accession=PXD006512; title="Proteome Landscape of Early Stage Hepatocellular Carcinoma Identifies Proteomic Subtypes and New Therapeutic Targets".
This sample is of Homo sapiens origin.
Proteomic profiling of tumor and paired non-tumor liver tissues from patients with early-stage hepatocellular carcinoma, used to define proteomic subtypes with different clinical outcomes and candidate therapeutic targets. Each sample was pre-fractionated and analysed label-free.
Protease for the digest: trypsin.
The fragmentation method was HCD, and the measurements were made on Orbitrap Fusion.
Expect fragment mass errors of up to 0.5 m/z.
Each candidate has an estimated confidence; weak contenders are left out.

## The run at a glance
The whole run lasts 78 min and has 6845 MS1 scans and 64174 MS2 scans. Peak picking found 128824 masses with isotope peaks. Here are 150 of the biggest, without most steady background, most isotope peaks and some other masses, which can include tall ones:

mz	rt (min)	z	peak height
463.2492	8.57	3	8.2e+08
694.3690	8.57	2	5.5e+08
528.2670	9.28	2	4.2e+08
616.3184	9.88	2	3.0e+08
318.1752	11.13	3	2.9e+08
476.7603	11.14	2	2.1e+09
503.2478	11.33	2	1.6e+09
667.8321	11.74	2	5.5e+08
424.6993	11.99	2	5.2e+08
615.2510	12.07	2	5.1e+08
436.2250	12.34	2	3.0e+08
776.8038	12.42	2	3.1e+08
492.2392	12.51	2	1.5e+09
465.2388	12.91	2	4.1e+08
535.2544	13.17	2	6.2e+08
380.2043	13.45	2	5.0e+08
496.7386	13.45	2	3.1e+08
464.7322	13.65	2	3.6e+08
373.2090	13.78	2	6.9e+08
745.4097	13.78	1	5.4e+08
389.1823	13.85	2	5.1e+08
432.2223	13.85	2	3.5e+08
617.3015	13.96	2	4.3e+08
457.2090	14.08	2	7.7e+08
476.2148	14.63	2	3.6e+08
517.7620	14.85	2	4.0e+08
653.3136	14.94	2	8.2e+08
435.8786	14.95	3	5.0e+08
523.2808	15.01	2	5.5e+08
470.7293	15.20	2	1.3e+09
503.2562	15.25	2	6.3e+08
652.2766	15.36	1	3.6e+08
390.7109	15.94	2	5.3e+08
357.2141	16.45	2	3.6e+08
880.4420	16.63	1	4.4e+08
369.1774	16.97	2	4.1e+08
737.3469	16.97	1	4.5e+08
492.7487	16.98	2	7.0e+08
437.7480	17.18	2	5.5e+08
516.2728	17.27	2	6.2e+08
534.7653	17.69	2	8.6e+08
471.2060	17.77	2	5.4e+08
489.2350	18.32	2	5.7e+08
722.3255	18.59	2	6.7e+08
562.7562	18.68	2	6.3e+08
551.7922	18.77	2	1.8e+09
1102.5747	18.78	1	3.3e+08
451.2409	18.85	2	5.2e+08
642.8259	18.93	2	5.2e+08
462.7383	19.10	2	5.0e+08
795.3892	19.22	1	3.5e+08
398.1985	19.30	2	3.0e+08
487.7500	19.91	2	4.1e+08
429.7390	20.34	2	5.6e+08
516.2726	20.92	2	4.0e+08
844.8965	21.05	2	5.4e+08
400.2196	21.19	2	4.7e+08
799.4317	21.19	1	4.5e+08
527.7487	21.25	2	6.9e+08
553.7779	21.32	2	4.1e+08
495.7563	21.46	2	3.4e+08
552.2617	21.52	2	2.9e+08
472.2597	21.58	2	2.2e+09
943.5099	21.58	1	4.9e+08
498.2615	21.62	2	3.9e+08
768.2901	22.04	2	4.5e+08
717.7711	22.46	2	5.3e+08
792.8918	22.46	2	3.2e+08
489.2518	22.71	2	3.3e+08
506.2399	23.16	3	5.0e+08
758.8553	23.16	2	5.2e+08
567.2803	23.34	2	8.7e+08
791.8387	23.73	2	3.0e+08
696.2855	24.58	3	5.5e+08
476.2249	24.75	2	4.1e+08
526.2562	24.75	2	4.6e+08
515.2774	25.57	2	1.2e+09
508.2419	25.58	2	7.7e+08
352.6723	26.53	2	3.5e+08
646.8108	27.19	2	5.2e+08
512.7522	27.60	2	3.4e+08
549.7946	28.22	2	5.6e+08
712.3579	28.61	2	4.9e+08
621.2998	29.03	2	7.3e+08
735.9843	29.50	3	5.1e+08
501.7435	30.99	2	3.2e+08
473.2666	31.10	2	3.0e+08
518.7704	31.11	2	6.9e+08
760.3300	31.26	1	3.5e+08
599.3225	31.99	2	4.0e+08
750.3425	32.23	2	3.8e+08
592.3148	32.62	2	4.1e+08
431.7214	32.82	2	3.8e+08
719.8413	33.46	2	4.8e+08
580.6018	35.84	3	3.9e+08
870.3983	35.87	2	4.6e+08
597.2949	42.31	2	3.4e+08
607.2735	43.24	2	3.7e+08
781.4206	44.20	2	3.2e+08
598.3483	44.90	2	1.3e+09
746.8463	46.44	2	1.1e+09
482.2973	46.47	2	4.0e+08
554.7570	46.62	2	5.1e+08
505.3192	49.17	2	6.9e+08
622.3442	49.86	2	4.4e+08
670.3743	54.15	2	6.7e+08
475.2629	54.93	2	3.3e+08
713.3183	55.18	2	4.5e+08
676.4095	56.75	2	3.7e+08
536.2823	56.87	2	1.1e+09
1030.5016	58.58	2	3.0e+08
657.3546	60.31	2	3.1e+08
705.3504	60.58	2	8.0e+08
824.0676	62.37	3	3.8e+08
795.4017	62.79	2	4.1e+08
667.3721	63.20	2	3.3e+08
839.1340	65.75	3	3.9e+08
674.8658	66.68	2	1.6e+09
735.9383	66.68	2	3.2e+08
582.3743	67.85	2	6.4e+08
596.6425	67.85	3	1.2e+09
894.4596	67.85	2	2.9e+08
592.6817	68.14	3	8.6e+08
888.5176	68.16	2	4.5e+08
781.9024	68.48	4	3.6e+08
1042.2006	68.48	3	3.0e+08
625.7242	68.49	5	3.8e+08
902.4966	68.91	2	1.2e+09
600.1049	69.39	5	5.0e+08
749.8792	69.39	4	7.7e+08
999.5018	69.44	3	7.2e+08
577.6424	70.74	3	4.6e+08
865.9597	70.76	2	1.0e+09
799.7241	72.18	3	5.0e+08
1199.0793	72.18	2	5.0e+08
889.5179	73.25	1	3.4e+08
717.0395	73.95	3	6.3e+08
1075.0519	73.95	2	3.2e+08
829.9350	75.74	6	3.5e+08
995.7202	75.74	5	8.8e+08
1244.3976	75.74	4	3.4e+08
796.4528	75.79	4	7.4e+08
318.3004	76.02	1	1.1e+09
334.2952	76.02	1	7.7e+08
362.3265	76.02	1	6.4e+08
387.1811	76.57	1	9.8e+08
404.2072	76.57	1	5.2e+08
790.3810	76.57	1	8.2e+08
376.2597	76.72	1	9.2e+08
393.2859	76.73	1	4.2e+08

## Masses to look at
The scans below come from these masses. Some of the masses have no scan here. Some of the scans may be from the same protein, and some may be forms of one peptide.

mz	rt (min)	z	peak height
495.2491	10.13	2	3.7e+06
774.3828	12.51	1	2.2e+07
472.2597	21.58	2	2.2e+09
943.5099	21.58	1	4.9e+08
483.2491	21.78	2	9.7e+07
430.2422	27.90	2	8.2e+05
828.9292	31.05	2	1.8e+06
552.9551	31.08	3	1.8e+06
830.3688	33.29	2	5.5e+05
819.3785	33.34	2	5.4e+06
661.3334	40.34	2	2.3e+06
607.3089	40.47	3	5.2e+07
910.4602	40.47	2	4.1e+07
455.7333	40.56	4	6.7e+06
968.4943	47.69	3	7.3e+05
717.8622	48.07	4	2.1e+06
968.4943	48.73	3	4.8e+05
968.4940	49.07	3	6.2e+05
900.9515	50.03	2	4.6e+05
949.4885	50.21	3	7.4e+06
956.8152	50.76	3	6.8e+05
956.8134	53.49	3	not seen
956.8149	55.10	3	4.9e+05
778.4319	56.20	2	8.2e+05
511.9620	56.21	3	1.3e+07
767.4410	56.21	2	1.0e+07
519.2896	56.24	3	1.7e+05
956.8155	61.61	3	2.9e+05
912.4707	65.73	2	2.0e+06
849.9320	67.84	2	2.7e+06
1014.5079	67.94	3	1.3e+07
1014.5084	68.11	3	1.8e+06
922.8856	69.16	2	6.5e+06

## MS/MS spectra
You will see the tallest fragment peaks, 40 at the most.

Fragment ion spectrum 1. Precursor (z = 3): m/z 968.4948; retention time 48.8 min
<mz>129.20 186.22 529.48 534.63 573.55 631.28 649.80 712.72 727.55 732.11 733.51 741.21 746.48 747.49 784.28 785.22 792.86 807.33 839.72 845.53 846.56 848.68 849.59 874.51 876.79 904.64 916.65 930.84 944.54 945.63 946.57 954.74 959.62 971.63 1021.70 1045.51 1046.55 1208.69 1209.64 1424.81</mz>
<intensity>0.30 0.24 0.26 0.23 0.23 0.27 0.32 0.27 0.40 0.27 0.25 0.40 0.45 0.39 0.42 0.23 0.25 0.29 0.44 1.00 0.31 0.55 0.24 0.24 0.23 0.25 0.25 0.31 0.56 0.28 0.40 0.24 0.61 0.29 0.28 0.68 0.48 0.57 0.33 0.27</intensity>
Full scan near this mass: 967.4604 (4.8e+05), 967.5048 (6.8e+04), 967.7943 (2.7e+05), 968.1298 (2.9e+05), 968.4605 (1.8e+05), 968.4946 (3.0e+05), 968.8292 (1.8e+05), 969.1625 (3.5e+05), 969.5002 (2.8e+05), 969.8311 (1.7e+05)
Best candidate: GKPIH[+57.0215]HFLGTSTFSQYTVVDENAVAK - doubtful, 30%; alternatively GKPIHH[+57.0215]FLGTSTFSQYTVVDENAVAK - doubtful, 30%; alternatively GK[+57.0215]PIHHFLGTSTFSQYTVVDENAVAK - doubtful, 15%
Source protein: All-trans-retinol dehydrogenase [NAD(+)] ADH1B (ADH1B, P00325), if the peptide is right
Assignments (first sequence): y1-H2O = 129.20 | b2 = 186.22 | b10++ = 573.55 | y6 = 631.28 | y13++ = 712.72 | b6 = 727.55 | b13-H2O++ = 732.11 | b13++ = 741.21 | y7 = 746.48 | b14++ = 784.28 | b22+++ or b15-H2O++ = 839.72 | y8 = 845.53 | y8 iso1 = 846.56 | b15++ = 848.68 | b7 = 874.51 | y17++ = 930.84 | y9 = 944.54 | y9 iso1 = 945.63 | b17-H2O++ = 971.63 | y10 = 1045.51 | y10 iso1 = 1046.55 | y11 = 1208.69 | y11 iso1 = 1209.64

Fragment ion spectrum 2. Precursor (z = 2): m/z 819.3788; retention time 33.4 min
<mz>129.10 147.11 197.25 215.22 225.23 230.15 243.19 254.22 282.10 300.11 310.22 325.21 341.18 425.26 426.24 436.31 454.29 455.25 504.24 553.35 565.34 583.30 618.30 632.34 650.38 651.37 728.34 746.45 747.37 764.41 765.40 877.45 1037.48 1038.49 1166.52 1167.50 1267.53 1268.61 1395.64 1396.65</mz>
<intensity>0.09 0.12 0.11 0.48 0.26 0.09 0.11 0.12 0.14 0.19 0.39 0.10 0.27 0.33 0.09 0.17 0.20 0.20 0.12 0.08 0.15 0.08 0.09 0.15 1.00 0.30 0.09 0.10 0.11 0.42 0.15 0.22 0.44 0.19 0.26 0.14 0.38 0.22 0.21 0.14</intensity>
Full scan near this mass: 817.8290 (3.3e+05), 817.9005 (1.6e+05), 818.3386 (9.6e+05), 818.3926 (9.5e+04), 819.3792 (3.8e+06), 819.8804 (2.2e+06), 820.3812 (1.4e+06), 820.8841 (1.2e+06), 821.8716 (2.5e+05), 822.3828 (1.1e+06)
Best candidate: ELGATEC[+57.0215]INPQDYK - confident, 99%
Source protein: All-trans-retinol dehydrogenase [NAD(+)] ADH1B (ADH1B, P00325) (or a close relative)
Assignments: y1-H2O = 129.10 | y1 = 147.11 | a2 = 215.22 | b2-H2O = 225.23 | b2 = 243.19 | b3-H2O = 282.10 | b3 = 300.11 | y2 = 310.22 | y3 = 425.26 | y3 iso1 = 426.24 | b5-H2O = 454.29 | b5-NH3 = 455.25 | y4 = 553.35 | b6-H2O = 583.30 | y5-H2O = 632.34 | y5 = 650.38 | y5 iso1 = 651.37 | y6-NH3 = 747.37 | y6 = 764.41 | y6 iso1 = 765.40 | y7 = 877.45 | y8 = 1037.48 | y8 iso1 = 1038.49 | y9 = 1166.52 | y9 iso1 = 1167.50 | y10 = 1267.53 | y10 iso1 = 1268.61 | y12 = 1395.64 | y12 iso1 = 1396.65

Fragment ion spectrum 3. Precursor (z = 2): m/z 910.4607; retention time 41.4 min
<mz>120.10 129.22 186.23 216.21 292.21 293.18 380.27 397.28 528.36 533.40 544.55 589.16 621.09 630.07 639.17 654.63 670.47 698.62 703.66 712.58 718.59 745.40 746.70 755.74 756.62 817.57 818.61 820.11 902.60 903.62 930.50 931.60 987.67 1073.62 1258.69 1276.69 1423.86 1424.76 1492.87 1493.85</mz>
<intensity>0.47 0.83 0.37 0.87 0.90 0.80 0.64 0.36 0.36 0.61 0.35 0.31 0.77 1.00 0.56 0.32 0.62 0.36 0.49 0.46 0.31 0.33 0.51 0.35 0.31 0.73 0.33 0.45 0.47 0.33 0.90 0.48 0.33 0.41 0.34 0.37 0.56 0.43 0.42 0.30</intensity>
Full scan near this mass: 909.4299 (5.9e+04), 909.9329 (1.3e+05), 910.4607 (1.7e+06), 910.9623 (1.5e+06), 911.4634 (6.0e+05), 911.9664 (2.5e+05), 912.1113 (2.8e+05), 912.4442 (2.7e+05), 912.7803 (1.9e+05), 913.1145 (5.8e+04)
Best candidate: GKPIHHFLGTSTFSQY - confident, 99%
Source protein: All-trans-retinol dehydrogenase [NAD(+)] ADH1B (ADH1B, P00325)
Assignments: immonium F = 120.10 | b2 = 186.23 | y2-H2O = 292.21 | y3 = 397.28 | b5 = 533.40 | b12++ = 639.17 | b6 = 670.47 | b7 = 817.57 | b7 iso1 = 818.61 | b15++ = 820.11 | b8 = 930.50 | b8 iso1 = 931.60 | b9 = 987.67 | b12 = 1276.69 | b13 = 1423.86 | y12 = 1424.76 | b14-H2O = 1492.87

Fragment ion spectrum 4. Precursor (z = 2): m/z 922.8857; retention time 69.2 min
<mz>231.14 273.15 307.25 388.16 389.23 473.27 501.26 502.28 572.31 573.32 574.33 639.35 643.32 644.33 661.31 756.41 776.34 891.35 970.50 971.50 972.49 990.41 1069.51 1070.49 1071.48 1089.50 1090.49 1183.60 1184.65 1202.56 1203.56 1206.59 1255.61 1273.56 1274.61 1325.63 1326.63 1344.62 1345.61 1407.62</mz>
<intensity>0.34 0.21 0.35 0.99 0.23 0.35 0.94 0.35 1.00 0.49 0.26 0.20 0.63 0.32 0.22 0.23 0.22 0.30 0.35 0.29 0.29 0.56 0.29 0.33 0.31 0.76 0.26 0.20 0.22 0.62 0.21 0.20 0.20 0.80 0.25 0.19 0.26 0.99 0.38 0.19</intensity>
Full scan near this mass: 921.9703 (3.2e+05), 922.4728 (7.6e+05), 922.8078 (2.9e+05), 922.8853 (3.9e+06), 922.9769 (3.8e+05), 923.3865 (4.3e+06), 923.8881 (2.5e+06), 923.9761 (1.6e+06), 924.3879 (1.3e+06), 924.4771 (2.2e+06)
Best candidate: none found

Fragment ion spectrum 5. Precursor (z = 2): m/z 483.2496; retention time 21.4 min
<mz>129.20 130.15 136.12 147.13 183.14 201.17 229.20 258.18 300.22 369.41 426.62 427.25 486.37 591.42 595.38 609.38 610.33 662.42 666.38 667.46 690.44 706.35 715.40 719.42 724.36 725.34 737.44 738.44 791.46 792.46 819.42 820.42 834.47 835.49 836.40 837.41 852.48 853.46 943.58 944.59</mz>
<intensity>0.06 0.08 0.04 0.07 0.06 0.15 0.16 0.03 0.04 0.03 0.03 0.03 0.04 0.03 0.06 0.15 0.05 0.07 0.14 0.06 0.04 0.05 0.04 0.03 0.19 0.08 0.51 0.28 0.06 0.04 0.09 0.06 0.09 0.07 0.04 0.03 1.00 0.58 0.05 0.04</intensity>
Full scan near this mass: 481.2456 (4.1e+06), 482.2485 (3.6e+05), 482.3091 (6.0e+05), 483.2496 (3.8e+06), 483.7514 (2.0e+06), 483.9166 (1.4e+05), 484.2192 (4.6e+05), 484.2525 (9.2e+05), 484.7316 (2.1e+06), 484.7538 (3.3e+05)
Best candidate: no reliable match

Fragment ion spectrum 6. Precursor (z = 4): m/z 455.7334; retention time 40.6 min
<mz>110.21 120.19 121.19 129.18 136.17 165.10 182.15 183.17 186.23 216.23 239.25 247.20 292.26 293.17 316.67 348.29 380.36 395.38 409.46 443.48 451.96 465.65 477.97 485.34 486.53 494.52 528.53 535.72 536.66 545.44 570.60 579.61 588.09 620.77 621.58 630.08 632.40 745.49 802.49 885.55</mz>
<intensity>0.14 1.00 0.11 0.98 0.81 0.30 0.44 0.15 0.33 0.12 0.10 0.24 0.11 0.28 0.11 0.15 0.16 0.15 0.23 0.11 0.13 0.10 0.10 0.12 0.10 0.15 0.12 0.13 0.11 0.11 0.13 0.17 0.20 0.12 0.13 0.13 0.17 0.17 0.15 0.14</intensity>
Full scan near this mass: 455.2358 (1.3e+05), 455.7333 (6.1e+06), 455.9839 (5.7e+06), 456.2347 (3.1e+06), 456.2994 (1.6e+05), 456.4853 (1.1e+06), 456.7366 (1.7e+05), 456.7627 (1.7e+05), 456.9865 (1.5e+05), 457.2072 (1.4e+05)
Best candidate: GKPIHHFLGTSTFSQY - fairly confident, 85%
Source protein: All-trans-retinol dehydrogenase [NAD(+)] ADH1B (ADH1B, P00325)
Assignments: immonium H = 110.21 | immonium F = 120.19 | immonium Y = 136.17 | y1 = 182.15 | b2 = 186.23 | y2-NH3 = 293.17 | b7++ = 409.46 | b8++ = 465.65 | b9-H2O++ = 485.34 | b9++ = 494.52 | b12-H2O++ = 630.08

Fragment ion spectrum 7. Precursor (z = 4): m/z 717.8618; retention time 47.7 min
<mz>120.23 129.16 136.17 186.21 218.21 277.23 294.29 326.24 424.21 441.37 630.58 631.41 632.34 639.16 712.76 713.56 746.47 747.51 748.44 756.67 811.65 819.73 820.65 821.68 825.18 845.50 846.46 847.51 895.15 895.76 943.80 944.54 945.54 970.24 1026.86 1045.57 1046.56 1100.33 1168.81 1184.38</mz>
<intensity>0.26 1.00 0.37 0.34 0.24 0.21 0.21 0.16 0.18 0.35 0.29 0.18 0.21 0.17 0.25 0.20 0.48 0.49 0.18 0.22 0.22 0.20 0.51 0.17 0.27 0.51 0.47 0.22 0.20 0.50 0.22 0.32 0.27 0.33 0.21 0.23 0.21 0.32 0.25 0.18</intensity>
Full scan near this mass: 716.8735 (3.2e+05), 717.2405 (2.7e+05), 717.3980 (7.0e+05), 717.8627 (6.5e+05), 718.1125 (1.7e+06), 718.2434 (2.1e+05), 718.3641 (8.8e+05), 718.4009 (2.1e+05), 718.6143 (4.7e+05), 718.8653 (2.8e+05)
Best candidate: no peptide assigned

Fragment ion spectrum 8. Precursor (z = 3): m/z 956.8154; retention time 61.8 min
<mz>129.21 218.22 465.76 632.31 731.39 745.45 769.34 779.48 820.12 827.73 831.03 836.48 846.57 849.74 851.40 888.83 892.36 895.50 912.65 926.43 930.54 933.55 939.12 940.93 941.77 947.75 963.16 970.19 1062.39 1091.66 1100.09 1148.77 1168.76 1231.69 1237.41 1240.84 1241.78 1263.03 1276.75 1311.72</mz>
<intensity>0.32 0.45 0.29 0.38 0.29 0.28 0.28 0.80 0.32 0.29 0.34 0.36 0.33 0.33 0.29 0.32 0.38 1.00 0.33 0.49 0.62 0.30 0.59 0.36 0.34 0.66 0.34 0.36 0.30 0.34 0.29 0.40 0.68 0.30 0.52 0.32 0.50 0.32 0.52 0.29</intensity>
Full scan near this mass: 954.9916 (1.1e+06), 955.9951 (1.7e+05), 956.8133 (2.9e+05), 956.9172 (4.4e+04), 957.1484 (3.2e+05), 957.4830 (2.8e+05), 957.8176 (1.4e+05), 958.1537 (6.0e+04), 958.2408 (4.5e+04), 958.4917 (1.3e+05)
Best candidate: not identified

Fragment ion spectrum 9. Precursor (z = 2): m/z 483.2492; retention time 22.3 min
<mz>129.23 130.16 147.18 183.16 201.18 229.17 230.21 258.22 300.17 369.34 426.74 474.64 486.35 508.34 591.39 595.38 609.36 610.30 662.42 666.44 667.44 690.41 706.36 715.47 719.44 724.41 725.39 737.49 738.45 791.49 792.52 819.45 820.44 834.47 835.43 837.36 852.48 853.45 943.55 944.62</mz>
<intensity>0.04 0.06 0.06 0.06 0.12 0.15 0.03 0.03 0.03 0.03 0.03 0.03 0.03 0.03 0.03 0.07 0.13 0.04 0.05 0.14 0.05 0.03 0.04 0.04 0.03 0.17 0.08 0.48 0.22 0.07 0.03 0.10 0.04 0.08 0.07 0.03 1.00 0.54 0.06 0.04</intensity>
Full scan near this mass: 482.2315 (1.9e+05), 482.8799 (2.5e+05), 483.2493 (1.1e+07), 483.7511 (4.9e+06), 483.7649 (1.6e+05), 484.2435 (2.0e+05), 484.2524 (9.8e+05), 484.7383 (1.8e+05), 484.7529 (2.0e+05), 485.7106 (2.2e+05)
Best candidate: no peptide assigned

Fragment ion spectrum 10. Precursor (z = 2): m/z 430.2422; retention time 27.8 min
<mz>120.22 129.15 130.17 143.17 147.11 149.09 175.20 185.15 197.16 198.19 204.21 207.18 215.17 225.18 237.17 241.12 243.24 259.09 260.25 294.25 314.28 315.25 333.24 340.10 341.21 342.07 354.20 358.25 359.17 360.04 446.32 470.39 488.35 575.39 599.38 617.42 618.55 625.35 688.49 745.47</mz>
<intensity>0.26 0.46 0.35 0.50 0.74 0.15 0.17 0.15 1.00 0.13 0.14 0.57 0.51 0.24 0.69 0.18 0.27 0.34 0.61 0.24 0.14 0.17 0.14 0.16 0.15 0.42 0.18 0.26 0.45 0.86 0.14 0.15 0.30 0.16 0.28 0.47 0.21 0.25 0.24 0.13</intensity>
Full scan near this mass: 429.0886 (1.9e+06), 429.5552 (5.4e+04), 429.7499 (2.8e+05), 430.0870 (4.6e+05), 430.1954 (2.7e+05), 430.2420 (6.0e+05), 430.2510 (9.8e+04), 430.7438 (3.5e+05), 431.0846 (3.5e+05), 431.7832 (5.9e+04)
Best candidate: ELEEVLK - tentative, 50%; alternatively ELEEVIK - tentative, 50%
Source protein: Protein SETSIP (SETSIP, P0DME0) (or a close relative)
Assignments (first sequence): y1-H2O = 129.15 | y1 = 147.11 | a2 = 215.17 | b2-H2O = 225.18 | b2 or y2-NH3 = 243.24 | y2 = 260.25 | b3-H2O = 354.20 | y3 = 359.17 | y4 = 488.35 | y5-H2O = 599.38 | y5 = 617.42 | y5 iso1 = 618.55

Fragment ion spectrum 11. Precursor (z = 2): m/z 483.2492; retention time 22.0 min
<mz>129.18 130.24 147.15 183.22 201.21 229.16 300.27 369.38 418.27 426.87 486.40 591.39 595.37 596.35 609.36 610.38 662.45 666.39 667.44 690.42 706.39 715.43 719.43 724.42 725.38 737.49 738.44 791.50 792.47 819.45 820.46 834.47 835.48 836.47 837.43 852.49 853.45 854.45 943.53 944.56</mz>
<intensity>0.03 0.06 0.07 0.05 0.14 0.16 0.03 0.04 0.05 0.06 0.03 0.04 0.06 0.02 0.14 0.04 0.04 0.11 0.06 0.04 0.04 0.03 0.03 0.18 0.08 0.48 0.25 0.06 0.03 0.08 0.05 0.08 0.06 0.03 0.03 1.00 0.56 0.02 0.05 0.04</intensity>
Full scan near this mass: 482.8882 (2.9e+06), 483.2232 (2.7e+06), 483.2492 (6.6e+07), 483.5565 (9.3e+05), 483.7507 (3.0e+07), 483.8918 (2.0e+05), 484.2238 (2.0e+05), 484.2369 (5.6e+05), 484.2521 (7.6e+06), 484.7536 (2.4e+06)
Best candidate: not identified

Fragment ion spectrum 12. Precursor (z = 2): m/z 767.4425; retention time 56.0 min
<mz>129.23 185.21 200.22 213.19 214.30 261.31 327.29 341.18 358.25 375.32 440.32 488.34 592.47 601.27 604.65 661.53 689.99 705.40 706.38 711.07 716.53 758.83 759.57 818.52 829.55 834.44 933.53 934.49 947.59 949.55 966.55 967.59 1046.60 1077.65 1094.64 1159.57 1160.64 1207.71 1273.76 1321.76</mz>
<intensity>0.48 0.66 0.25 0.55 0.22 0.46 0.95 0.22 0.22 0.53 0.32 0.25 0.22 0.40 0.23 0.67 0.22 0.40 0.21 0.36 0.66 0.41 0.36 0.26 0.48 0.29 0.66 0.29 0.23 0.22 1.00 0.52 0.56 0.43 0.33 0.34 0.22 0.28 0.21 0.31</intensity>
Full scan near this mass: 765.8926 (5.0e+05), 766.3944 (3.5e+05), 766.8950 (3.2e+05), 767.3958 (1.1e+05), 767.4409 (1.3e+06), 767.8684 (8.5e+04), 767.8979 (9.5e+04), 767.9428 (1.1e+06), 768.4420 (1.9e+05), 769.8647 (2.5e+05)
Best candidate: LVNLQHLDLLNNK - confident, 99%
Source protein: Leucine-rich repeat-containing protein 59 (LRRC59, Q96AG4)
Assignments: y1-H2O = 129.23 | a2 = 185.21 | b2 = 213.19 | y2 = 261.31 | b3 = 327.29 | y3-NH3 = 358.25 | y3 = 375.32 | b4 = 440.32 | y4 = 488.34 | y5 = 601.27 | y10++ = 604.65 | y11++ = 661.53 | b6 = 705.40 | b6 iso1 = 706.38 | y12++ = 711.07 | y6 = 716.53 | prec-H2O++ = 758.83 | b7 = 818.52 | y7 = 829.55 | b8 = 933.53 | b8 iso1 = 934.49 | y8-NH3 = 949.55 | y8 = 966.55 | y8 iso1 = 967.59 | b9 = 1046.60 | y9 = 1094.64 | b10 = 1159.57 | b10 iso1 = 1160.64 | y10 = 1207.71 | b11 = 1273.76 | y11 = 1321.76

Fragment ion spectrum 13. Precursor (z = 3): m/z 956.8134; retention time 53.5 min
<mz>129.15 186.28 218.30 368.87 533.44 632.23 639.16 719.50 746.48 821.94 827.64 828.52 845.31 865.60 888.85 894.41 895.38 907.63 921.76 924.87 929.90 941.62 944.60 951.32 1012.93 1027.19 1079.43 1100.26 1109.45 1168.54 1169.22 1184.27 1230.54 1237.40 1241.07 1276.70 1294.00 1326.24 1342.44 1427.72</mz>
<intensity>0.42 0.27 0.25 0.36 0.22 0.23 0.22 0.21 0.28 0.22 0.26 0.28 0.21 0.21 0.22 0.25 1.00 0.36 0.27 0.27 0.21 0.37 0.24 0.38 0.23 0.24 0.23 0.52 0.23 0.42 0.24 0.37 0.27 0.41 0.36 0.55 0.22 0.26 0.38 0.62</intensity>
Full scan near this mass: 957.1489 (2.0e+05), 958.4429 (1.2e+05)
Best candidate: no peptide assigned

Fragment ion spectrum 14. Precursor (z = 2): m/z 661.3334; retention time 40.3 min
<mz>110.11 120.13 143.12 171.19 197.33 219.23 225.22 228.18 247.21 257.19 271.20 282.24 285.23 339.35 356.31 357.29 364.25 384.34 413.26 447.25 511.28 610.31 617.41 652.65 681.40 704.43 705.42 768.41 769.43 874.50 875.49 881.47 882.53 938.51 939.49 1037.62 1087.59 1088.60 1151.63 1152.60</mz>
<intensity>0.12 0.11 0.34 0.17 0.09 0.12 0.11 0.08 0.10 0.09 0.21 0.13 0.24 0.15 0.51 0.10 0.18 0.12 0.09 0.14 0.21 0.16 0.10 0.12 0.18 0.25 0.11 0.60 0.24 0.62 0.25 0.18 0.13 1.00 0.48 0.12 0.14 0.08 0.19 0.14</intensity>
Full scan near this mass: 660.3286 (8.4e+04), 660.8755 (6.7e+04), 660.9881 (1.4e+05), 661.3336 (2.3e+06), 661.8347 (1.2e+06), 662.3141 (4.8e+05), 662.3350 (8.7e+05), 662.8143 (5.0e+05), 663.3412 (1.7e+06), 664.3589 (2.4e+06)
Best candidate: GLGGVGLSAVM[+15.9949]GC[+57.0215]K - confident, 99%
Source protein: All-trans-retinol dehydrogenase [NAD(+)] ADH1B (ADH1B, P00325) (or a close relative)
Assignments: a2 = 143.12 | b2 = 171.19 | b3 = 228.18 | a4 = 257.19 | b4 = 285.23 | a5 = 356.31 | y3 = 364.25 | b5 = 384.34 | a6 = 413.26 | y4 = 511.28 | y5 = 610.31 | prec-H2O++ = 652.65 | y6 = 681.40 | y7 = 768.41 | y7 iso1 = 769.43 | y8 = 881.47 | y9 = 938.51 | y9 iso1 = 939.49 | y10 = 1037.62 | y12 = 1151.63 | y12 iso1 = 1152.60

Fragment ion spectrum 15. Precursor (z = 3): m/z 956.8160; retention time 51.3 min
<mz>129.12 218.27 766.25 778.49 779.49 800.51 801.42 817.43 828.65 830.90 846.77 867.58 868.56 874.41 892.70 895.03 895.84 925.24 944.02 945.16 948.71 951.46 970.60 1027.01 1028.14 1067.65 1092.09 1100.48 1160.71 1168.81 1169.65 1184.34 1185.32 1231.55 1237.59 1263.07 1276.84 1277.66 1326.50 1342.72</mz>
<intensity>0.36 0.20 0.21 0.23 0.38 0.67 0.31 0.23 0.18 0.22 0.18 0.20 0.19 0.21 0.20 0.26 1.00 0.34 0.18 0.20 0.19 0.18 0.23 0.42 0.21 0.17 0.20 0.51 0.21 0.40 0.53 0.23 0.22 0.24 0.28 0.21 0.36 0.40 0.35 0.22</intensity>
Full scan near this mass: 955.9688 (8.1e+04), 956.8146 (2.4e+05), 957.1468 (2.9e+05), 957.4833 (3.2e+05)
Best candidate: GKPIHHFLGTSTFSQYTVVDENAVAK and a sodium ion in place of a proton (+21.982 Da), position not fixed by the fragments - tentative, 40%
Source protein: All-trans-retinol dehydrogenase [NAD(+)] ADH1B (ADH1B, P00325), if the peptide is right
Assignments: y1-H2O = 129.12 | y2 = 218.27 | y21+++ = 779.49 | b7-NH3 = 800.51 | b7-NH3 iso1 = 801.42 | b7 = 817.43 | y8 = 867.58 | b16-H2O++ = 892.70 | y10 = 1067.65 | y20++ = 1100.48 | y21++ = 1168.81 | b21++ = 1184.34 | y22++ = 1237.59 | b23++ or b12 = 1276.84 | b24++ = 1326.50

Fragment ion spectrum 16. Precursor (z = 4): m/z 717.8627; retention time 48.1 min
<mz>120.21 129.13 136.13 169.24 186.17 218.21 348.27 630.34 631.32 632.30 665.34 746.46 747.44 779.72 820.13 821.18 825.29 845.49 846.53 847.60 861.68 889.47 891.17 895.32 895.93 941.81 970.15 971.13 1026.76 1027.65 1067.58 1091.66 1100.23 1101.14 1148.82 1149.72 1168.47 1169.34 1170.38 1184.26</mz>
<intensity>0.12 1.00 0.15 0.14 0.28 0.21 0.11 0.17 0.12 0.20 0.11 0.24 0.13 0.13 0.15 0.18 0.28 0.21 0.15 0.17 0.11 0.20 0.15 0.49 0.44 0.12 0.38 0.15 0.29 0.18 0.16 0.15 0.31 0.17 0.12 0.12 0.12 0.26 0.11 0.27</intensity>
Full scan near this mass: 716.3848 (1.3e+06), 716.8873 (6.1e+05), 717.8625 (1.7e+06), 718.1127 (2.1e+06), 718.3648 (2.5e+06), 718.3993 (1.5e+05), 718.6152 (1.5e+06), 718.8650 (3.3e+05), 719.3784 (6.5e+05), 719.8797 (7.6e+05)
Best candidate: GKPIHHFLGTSTFSQYTVVDENAVAK with a sodium ion in place of a proton (+21.982 Da); the site is not settled - fairly confident, 90%
Source protein: All-trans-retinol dehydrogenase [NAD(+)] ADH1B (ADH1B, P00325)
Assignments: immonium F = 120.21 | y1-H2O = 129.13 | immonium Y = 136.13 | b2 = 186.17 | y2 = 218.21 | y21+++ = 779.72 | b15++ = 820.13 | y22+++ = 825.29 | y15++ = 847.60 | y16++ = 891.17 | y24+++ = 895.32 | y17++ = 941.81 | y18++ = 970.15 | y19++ = 1026.76 | y10 = 1067.58 | y20++ = 1100.23 | y21++ = 1168.47 | b21++ = 1184.26

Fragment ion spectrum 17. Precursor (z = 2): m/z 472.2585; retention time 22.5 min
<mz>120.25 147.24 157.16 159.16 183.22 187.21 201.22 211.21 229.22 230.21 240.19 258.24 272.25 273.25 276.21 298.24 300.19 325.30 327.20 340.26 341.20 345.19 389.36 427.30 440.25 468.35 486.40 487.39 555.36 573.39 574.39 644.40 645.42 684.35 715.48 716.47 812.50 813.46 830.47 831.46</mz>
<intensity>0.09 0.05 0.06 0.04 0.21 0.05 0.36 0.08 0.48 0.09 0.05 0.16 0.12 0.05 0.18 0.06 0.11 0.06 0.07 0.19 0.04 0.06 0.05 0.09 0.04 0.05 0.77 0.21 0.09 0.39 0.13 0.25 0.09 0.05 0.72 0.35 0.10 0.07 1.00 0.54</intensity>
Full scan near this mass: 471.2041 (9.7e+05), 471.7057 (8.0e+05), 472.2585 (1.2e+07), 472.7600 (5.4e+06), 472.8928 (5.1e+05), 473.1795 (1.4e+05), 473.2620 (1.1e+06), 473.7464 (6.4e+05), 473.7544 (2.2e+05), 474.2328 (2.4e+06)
Best candidate: IDAASPLEK - confident, 99%
Source protein: All-trans-retinol dehydrogenase [NAD(+)] ADH1B (ADH1B, P00325) (or a close relative)
Assignments: y1 = 147.24 | a2 = 201.22 | b2-H2O = 211.21 | b2 = 229.22 | y2-H2O = 258.24 | a3 = 272.25 | y2 = 276.21 | b3 = 300.19 | y3 = 389.36 | b5-H2O = 440.25 | y4-H2O = 468.35 | y4 = 486.40 | y4 iso1 = 487.39 | b6 = 555.36 | y5 = 573.39 | y5 iso1 = 574.39 | y6 = 644.40 | y6 iso1 = 645.42 | y7 = 715.48 | y7 iso1 = 716.47 | y8-H2O = 812.50 | y8 = 830.47 | y8 iso1 = 831.46

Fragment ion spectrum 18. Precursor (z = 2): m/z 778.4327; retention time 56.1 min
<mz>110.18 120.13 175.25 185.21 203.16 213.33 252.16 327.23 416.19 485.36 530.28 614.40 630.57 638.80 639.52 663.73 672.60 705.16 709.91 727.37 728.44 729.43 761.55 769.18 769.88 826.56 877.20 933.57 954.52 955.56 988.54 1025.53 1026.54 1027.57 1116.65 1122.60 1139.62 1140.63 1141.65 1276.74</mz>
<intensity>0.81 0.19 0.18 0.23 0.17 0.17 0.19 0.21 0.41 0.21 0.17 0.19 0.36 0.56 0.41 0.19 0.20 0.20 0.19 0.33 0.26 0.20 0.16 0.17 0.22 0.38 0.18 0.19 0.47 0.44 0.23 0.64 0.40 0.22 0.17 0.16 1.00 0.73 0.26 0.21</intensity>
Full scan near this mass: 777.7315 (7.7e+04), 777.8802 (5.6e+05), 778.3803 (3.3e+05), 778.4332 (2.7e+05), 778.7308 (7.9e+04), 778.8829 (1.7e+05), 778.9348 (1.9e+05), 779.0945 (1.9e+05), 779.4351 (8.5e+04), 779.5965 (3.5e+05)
Relative to scan 12, this peptide measures about 21.98 Da heavier. The peaks in common include that scan's b2 and b3. Shifted by that mass, divided by the ion's charge: that scan's y8 to 988.54, y9 to 1116.65, y11++ to 672.60.
Best candidate: LVNLQHLDLLNNK + a sodium ion in place of a proton (+21.982 Da) (site open) - fairly confident, 90%
Source protein: Leucine-rich repeat-containing protein 59 (LRRC59, Q96AG4)
Assignments: immonium H = 110.18 | a2 = 185.21 | b2 = 213.33 | b3 = 327.23 | y11++ = 672.60 | y8 = 988.54 | y9 = 1116.65

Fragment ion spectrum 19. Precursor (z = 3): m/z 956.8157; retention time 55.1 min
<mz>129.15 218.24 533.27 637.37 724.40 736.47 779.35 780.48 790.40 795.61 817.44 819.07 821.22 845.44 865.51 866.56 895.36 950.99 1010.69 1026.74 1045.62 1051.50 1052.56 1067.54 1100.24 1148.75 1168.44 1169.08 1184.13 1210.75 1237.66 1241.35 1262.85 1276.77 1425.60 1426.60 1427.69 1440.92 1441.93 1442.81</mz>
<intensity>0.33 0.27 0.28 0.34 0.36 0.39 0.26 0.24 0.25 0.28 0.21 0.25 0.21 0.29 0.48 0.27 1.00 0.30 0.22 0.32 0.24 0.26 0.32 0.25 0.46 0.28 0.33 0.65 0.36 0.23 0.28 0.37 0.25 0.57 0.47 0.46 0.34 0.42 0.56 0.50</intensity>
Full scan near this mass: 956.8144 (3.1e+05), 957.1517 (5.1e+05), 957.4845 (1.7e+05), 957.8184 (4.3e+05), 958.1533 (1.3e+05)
Best candidate: GKPIHHFLGTSTFSQYTVVDENAVAK + a sodium ion in place of a proton (+21.982 Da) (site open) - tentative, 40%
Source protein: All-trans-retinol dehydrogenase [NAD(+)] ADH1B (ADH1B, P00325), if the peptide is right
Assignments: y1-H2O = 129.15 | y2 = 218.24 | b5 = 533.27 | y21+++ = 779.35 | b7 = 817.44 | y24+++ = 895.36 | prec-H2O+++ = 950.99 | y19++ = 1026.74 | b19++ = 1051.50 | y10 = 1067.54 | y20++ = 1100.24 | y21++ = 1168.44 | b21++ = 1184.13 | b22++ = 1241.35 | b12 or b23++ = 1276.77

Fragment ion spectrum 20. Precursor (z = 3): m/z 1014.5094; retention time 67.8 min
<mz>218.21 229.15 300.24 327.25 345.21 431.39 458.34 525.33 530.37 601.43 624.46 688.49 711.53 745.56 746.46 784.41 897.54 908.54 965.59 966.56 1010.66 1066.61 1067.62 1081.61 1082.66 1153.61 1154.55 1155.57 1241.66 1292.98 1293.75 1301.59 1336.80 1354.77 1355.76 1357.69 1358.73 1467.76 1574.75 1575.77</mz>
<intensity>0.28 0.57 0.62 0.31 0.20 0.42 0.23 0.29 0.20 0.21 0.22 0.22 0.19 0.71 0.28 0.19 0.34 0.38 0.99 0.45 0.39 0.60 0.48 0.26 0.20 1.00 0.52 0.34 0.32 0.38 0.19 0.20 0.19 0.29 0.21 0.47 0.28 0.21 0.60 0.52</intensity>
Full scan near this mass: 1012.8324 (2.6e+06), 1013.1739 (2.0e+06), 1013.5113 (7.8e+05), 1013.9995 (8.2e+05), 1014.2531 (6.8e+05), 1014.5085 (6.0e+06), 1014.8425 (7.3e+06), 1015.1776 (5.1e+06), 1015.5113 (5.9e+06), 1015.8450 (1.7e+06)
Best candidate: IDAASPLEK[+57.0215]VC[+57.0215]LIGC[+57.0215]GFSTGYGSAVNVAK - leaning, 65%
Source protein: All-trans-retinol dehydrogenase [NAD(+)] ADH1B (ADH1B, P00325) (or a close relative), if the peptide is right
Assignments: y2 = 218.21 | b2 = 229.15 | b3 = 300.24 | y4 = 431.39 | b5 = 458.34 | y5 = 530.37 | y6 = 601.43 | y7 = 688.49 | y8 = 745.56 | y8 iso1 = 746.46 | y9 = 908.54 | y10 = 965.59 | y10 iso1 = 966.56 | y11 = 1066.61 | b10 = 1081.61 | b10 iso1 = 1082.66 | y12 = 1153.61 | y12 iso1 = 1154.55 | b11 = 1241.66 | y24++ = 1292.98 | b12 = 1354.77 | b12 iso1 = 1355.76 | y14 = 1357.69 | y14 iso1 = 1358.73 | b13 = 1467.76 | y16 = 1574.75 | y16 iso1 = 1575.77

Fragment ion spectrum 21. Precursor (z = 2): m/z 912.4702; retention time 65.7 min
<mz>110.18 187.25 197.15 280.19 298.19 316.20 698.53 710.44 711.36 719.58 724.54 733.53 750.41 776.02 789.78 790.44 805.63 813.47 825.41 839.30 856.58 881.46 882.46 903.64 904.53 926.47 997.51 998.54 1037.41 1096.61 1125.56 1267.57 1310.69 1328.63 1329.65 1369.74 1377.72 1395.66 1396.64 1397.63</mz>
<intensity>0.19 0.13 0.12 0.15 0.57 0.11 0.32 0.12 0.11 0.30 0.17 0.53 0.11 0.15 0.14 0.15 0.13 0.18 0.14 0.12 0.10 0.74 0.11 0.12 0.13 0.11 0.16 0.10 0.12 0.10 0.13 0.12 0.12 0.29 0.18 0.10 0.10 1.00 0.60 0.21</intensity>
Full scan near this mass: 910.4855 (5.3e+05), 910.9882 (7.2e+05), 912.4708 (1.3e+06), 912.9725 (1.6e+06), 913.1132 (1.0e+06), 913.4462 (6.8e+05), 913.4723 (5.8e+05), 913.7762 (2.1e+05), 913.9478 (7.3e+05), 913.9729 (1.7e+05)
Best candidate: LTTLPSDFC[+57.0215]GLTHLVK and a sodium ion in place of a proton (+21.982 Da), position not fixed by the fragments - fairly confident, 90%
Source protein: Leucine-rich repeat-containing protein 59 (LRRC59, Q96AG4)
Assignments: immonium H = 110.18 | a2 = 187.25 | b2-H2O = 197.15 | b3-H2O = 298.19 | b3 = 316.20 | y12++ = 698.53 | y6 = 710.44 | b13++ = 733.53 | b7 = 750.41 | y14++ = 805.63 | prec-H2O++ = 903.64 | b10-H2O = 1096.61 | b12-H2O = 1310.69 | b12 = 1328.63 | b12 iso1 = 1329.65 | y12-H2O = 1377.72 | y12 = 1395.66 | y12 iso1 = 1396.64

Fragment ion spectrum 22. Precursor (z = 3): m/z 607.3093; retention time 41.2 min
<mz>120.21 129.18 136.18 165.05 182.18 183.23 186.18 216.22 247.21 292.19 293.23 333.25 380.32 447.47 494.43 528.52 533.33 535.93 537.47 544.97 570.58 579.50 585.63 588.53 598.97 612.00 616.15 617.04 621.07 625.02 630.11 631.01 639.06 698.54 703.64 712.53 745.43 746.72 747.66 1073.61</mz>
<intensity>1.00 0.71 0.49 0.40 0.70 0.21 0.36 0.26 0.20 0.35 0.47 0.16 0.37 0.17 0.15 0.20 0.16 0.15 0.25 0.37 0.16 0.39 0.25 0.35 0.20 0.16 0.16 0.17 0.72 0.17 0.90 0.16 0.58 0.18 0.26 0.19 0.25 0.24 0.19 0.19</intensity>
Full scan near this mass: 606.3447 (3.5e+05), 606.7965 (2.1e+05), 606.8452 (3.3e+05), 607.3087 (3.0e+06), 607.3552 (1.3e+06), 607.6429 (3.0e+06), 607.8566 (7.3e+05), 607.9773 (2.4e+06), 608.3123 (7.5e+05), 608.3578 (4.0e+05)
The same neutral mass as scan 3, at another charge and at about the same time. Shared peaks include scan 3's b2, b5 and b12++.
Best candidate: GKPIHHFLGTSTFSQY - confident, 99%
Source protein: All-trans-retinol dehydrogenase [NAD(+)] ADH1B (ADH1B, P00325)
Assignments: immonium F = 120.21 | immonium Y = 136.18 | y1 = 182.18 | b2 = 186.18 | y2-H2O = 292.19 | b9++ = 494.43 | b5 = 533.33 | b10-H2O++ = 535.93 | b10++ = 544.97 | b11-H2O++ = 579.50 | b11++ or y15+++ = 588.53 | b12-H2O++ = 630.11 | b12++ = 639.06 | b13++ = 712.53

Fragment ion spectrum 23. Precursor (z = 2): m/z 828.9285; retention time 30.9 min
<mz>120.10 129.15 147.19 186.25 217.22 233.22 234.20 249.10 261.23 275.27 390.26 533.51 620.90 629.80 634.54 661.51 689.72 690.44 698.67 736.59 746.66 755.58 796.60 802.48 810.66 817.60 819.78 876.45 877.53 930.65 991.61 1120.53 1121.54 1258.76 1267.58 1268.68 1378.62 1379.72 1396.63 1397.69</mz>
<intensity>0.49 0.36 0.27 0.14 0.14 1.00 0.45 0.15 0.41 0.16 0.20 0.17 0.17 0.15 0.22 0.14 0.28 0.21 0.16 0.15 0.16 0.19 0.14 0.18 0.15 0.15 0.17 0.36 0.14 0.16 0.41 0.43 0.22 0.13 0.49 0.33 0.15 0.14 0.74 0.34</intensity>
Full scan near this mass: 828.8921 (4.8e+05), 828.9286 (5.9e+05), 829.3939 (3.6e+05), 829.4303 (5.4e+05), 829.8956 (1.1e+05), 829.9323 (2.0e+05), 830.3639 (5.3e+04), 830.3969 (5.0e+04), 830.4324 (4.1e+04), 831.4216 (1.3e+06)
Relative to scan 3, this peptide measures about 163.06 Da lighter. Recurring here: scan 3's b2, b5, b7 and b8.
Best candidate: GKPIHHFLGTSTFSQ - fairly confident, 90%
Source protein: All-trans-retinol dehydrogenase [NAD(+)] ADH1B (ADH1B, P00325)
Assignments: immonium F = 120.10 | y1-H2O = 129.15 | y1 = 147.19 | b2 = 186.25 | y2-NH3 = 217.22 | b5 = 533.51 | y13++ = 736.59 | b7 = 817.60 | prec-H2O++ = 819.78 | b8 = 930.65 | b12-H2O = 1258.76

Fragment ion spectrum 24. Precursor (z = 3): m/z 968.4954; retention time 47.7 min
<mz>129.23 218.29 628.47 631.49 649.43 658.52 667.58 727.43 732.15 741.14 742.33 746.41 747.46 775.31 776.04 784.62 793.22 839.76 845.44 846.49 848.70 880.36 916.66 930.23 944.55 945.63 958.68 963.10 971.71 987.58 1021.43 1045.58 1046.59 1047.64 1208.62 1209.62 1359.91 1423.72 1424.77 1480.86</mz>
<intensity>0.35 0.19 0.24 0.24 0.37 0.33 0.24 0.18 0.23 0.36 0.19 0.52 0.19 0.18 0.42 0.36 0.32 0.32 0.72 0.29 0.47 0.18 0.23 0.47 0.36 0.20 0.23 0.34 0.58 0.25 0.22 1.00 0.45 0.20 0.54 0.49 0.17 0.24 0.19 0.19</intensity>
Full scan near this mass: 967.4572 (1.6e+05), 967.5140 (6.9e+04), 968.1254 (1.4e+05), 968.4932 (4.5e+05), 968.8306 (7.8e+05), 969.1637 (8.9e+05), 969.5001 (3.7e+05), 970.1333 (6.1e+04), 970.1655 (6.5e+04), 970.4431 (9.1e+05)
Best candidate: GK[+57.0215]PIHHFLGTSTFSQYTVVDENAVAK - doubtful, 35%; alternatively GKPIH[+57.0215]HFLGTSTFSQYTVVDENAVAK - doubtful, 20%; alternatively GKPIHH[+57.0215]FLGTSTFSQYTVVDENAVAK - doubtful, 20%
Source protein: All-trans-retinol dehydrogenase [NAD(+)] ADH1B (ADH1B, P00325), if the peptide is right
Assignments (first sequence): y2 or b4-H2O++ = 218.29 | y6 = 631.49 | b12++ = 667.58 | b6 = 727.43 | b13-H2O++ = 732.15 | b13++ = 741.14 | y7 = 746.41 | y7 iso1 = 747.46 | b14-H2O++ = 775.31 | b14++ = 784.62 | b22+++ or b15-H2O++ = 839.76 | y8 = 845.44 | y8 iso1 = 846.49 | b15++ = 848.70 | y16++ = 880.36 | b16++ = 930.23 | y9 = 944.55 | y9 iso1 = 945.63 | b17-H2O++ = 971.71 | b8 = 987.58 | b18-H2O++ or b18-NH3++ = 1021.43 | y10 = 1045.58 | y10 iso1 = 1046.59 | y11 = 1208.62 | y11 iso1 = 1209.62 | y13 or y25++ = 1423.72 | b13 = 1480.86

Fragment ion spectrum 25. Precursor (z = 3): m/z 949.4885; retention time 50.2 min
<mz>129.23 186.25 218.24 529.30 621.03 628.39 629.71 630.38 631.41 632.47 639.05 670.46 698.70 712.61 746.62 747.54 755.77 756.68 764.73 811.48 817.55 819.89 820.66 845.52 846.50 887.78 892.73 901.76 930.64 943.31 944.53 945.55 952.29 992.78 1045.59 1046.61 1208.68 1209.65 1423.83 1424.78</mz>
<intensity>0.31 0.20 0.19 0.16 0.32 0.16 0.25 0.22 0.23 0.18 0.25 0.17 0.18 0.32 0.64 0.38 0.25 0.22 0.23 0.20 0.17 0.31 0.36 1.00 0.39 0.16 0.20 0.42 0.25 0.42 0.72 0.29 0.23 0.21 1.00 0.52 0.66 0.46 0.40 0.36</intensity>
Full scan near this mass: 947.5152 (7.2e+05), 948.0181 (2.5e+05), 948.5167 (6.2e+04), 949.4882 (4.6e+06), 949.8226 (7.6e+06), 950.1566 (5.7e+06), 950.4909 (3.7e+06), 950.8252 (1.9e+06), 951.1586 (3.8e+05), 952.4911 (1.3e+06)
Relative to scan 16, this peptide measures about 21.98 Da lighter. Shared peaks include that scan's b2, b15++ and y2. Moved by the same mass: scan 16's y10 to 1045.59.
Best candidate: GKPIHHFLGTSTFSQYTVVDENAVAK - confident, 99%
Source protein: All-trans-retinol dehydrogenase [NAD(+)] ADH1B (ADH1B, P00325)
Assignments: y1-H2O = 129.23 | b2 = 186.25 | y2 = 218.24 | y6 = 631.41 | b12++ = 639.05 | b6 = 670.46 | y13++ or b13++ = 712.61 | y7 = 746.62 | y7 iso1 = 747.54 | b14++ = 755.77 | b7 = 817.55 | b15++ = 819.89 | y8 = 845.52 | y8 iso1 = 846.50 | b16-H2O++ = 892.73 | b16++ = 901.76 | b8 or y17++ = 930.64 | y9 = 944.53 | y9 iso1 = 945.55 | b17++ = 952.29 | b18-H2O++ = 992.78 | y10 = 1045.59 | y10 iso1 = 1046.61 | y11 = 1208.68 | y11 iso1 = 1209.65 | y13 or b13 = 1423.83

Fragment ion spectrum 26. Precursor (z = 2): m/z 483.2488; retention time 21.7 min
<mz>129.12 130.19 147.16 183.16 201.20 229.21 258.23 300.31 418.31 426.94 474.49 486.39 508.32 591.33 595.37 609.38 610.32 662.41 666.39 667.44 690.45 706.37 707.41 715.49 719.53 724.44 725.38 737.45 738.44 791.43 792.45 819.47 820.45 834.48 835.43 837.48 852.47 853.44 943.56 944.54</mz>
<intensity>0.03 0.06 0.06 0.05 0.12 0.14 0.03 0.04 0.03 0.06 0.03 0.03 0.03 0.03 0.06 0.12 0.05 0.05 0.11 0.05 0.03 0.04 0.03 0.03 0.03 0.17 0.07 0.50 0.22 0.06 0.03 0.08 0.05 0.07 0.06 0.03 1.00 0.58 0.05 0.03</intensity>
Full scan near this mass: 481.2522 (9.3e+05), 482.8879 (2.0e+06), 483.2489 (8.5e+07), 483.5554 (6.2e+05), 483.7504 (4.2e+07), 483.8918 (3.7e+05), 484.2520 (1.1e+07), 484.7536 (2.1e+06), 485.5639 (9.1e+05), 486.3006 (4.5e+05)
Best candidate: unassigned

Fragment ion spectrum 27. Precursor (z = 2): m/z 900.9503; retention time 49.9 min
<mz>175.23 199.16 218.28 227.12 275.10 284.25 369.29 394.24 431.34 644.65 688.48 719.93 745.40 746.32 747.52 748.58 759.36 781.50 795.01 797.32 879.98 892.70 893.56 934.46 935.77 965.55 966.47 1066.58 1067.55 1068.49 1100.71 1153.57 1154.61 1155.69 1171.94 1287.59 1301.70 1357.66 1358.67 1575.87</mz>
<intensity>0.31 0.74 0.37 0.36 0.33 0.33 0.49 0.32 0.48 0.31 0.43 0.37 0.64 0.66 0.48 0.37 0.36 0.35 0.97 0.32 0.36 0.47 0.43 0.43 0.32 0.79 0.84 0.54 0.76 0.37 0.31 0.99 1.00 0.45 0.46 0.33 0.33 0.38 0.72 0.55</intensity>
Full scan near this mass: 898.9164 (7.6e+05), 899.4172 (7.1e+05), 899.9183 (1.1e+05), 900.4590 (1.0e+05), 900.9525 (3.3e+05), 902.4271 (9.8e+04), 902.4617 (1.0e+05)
Best candidate: LIGC[+57.0215]GFSTGYGSAVNVAK - confident, 99%
Source protein: All-trans-retinol dehydrogenase [NAD(+)] ADH1B (ADH1B, P00325) (or a close relative)
Assignments: a2 = 199.16 | y2 = 218.28 | b2 = 227.12 | b3 = 284.25 | y4 = 431.34 | y7 = 688.48 | y8 = 745.40 | y15++ = 759.36 | y10 = 965.55 | y11 = 1066.58 | y12 = 1153.57 | y14 = 1357.66

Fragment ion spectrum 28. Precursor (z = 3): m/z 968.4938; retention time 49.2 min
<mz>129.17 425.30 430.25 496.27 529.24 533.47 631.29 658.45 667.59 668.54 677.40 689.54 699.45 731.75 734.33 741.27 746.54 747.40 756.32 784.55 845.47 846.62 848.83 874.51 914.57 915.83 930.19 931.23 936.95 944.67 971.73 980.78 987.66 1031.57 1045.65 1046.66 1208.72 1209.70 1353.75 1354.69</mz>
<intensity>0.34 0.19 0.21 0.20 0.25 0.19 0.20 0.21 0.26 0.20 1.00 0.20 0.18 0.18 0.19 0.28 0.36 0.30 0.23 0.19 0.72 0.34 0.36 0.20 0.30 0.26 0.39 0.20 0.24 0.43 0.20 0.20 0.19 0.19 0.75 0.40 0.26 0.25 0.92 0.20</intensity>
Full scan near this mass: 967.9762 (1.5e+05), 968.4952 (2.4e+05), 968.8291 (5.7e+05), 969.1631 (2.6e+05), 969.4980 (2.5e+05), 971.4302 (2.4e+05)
Best candidate: GKPIHH[+57.0215]FLGTSTFSQYTVVDENAVAK - doubtful, 20%; alternatively GK[+57.0215]PIHHFLGTSTFSQYTVVDENAVAK - doubtful, 15%; alternatively GKPIH[+57.0215]HFLGTSTFSQYTVVDENAVAK - doubtful, 5%
Source protein: All-trans-retinol dehydrogenase [NAD(+)] ADH1B (ADH1B, P00325), if the peptide is right
Assignments (first sequence): y1-H2O = 129.17 | b5 = 533.47 | y6 = 631.29 | b12++ = 667.59 | a6 = 699.45 | b13++ = 741.27 | y7 = 746.54 | b14++ = 784.55 | y8 = 845.47 | y8 iso1 = 846.62 | b15++ = 848.83 | b7 = 874.51 | b16++ = 930.19 | y9 = 944.67 | b17-H2O++ = 971.73 | b17++ = 980.78 | b8 = 987.66 | y10 = 1045.65 | y10 iso1 = 1046.66 | y11 = 1208.72

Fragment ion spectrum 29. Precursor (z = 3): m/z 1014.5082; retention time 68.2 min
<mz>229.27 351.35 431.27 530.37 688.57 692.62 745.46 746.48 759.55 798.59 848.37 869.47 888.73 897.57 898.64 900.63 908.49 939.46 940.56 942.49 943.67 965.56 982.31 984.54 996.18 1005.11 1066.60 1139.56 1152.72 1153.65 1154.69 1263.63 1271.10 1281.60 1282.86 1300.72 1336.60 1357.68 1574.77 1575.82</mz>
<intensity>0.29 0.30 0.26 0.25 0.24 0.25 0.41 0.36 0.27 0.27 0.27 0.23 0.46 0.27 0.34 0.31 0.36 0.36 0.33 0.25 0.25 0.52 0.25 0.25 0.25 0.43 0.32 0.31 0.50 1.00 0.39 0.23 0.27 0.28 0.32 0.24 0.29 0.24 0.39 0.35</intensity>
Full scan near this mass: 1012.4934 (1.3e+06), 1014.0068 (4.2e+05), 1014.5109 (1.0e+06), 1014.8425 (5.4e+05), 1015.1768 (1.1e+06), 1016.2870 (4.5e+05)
Relative to scan 27, this peptide measures about 1240.62 Da heavier. The peaks in common include scan 27's y4, y7, y8, y10, y11, y12, y14 and y15++.
Best candidate: IDAASPLEK[+57.0215]VC[+57.0215]LIGC[+57.0215]GFSTGYGSAVNVAK - leaning, 70%
Source protein: All-trans-retinol dehydrogenase [NAD(+)] ADH1B (ADH1B, P00325) (or a close relative), if the peptide is right
Assignments: b2 = 229.27 | y4 = 431.27 | y5 = 530.37 | y7 = 688.57 | y8 = 745.46 | y15++ = 759.55 | y9 = 908.49 | y10 = 965.56 | y11 = 1066.60 | y12 = 1153.65 | y12 iso1 = 1154.69 | y13 = 1300.72 | y25++ or b12-H2O = 1336.60 | y14 = 1357.68 | y16 = 1574.77 | y16 iso1 = 1575.82

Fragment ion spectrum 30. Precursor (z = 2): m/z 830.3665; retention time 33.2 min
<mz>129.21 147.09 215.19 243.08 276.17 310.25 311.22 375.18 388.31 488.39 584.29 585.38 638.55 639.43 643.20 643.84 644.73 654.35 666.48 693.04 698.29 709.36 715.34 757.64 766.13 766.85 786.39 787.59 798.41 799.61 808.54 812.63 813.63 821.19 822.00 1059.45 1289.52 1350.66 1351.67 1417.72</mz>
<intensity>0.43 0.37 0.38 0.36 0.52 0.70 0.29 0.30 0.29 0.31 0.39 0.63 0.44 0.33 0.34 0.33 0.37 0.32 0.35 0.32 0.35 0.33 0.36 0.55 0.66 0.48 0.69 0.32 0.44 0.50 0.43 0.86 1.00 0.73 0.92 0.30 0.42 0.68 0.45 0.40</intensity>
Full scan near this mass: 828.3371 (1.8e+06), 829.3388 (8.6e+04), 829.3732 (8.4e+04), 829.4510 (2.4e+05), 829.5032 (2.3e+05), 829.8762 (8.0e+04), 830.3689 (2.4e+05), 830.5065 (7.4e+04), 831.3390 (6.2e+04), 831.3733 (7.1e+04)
Best candidate: no peptide assigned

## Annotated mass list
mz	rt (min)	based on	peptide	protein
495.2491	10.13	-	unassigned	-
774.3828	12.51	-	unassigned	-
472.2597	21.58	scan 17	IDAASPLEK	ADH1B (or a close relative)
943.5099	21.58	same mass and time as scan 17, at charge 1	IDAASPLEK	ADH1B (or a close relative)
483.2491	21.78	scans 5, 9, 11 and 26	unassigned	-
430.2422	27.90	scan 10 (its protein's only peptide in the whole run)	ELEEVLK (I or L uncertain)	SETSIP (or a close relative) (rests on one peptide)
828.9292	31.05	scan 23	GKPIHHFLGTSTFSQ	ADH1B
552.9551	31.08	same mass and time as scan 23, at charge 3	GKPIHHFLGTSTFSQ	ADH1B
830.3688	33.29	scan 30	unassigned	-
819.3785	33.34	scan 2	ELGATEC[+57.0215]INPQDYK	ADH1B (or a close relative)
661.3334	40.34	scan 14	GLGGVGLSAVM[+15.9949]GC[+57.0215]K	ADH1B (or a close relative)
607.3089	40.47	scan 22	GKPIHHFLGTSTFSQY	ADH1B
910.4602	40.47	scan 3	GKPIHHFLGTSTFSQY	ADH1B
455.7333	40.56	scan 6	GKPIHHFLGTSTFSQY	ADH1B
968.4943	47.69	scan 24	GK[+57.0215]PIHHFLGTSTFSQYTVVDENAVAK (only a guess)	ADH1B, if the peptide is right
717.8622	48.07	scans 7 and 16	GKPIHHFLGTSTFSQYTVVDENAVAK and a sodium ion in place of a proton (+21.982 Da), position not fixed by the fragments	ADH1B
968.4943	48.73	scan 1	GKPIH[+57.0215]HFLGTSTFSQYTVVDENAVAK (only a guess)	ADH1B, if the peptide is right
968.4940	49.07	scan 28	GKPIHH[+57.0215]FLGTSTFSQYTVVDENAVAK (only a guess)	ADH1B, if the peptide is right
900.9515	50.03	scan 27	LIGC[+57.0215]GFSTGYGSAVNVAK	ADH1B (or a close relative)
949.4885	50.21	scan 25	GKPIHHFLGTSTFSQYTVVDENAVAK	ADH1B
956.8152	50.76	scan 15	GKPIHHFLGTSTFSQYTVVDENAVAK and a sodium ion in place of a proton (+21.982 Da), position not fixed by the fragments (only a guess)	ADH1B, if the peptide is right
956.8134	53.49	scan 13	unassigned	-
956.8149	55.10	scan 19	GKPIHHFLGTSTFSQYTVVDENAVAK + a sodium ion in place of a proton (+21.982 Da) (site open) (only a guess)	ADH1B, if the peptide is right
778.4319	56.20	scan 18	LVNLQHLDLLNNK + a sodium ion in place of a proton (+21.982 Da) (site open)	LRRC59
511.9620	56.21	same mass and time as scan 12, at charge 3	LVNLQHLDLLNNK	LRRC59
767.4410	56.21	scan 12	LVNLQHLDLLNNK	LRRC59
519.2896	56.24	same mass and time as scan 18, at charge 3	LVNLQHLDLLNNK with a sodium ion in place of a proton (+21.982 Da) (unlocalised)	LRRC59
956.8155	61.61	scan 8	unassigned	-
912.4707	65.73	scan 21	LTTLPSDFC[+57.0215]GLTHLVK, carrying a sodium ion in place of a proton (+21.982 Da) at an undetermined site	LRRC59
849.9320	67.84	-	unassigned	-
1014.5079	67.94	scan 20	IDAASPLEK[+57.0215]VC[+57.0215]LIGC[+57.0215]GFSTGYGSAVNVAK (uncertain)	ADH1B (or a close relative), if the peptide is right
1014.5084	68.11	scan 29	IDAASPLEK[+57.0215]VC[+57.0215]LIGC[+57.0215]GFSTGYGSAVNVAK (uncertain)	ADH1B (or a close relative), if the peptide is right
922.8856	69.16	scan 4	unassigned	-

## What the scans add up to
- Scans 2, 3, 6, 14, 16, 17, 22, 23, 25 and 27: 7 peptides of All-trans-retinol dehydrogenase [NAD(+)] ADH1B (ADH1B, P00325). These scans cover residues 135-169, 172-189, 200-213 and 235-248 of its 375 residues. 4 of the peptides could also come from a close relative. Scans 1, 15, 19, 20, 24, 28 and 29 may belong here too.
- Scans 12, 18 and 21: 2 peptides of Leucine-rich repeat-containing protein 59 (LRRC59, Q96AG4). These scans cover residues 51-66 and 84-96 of its 307 residues.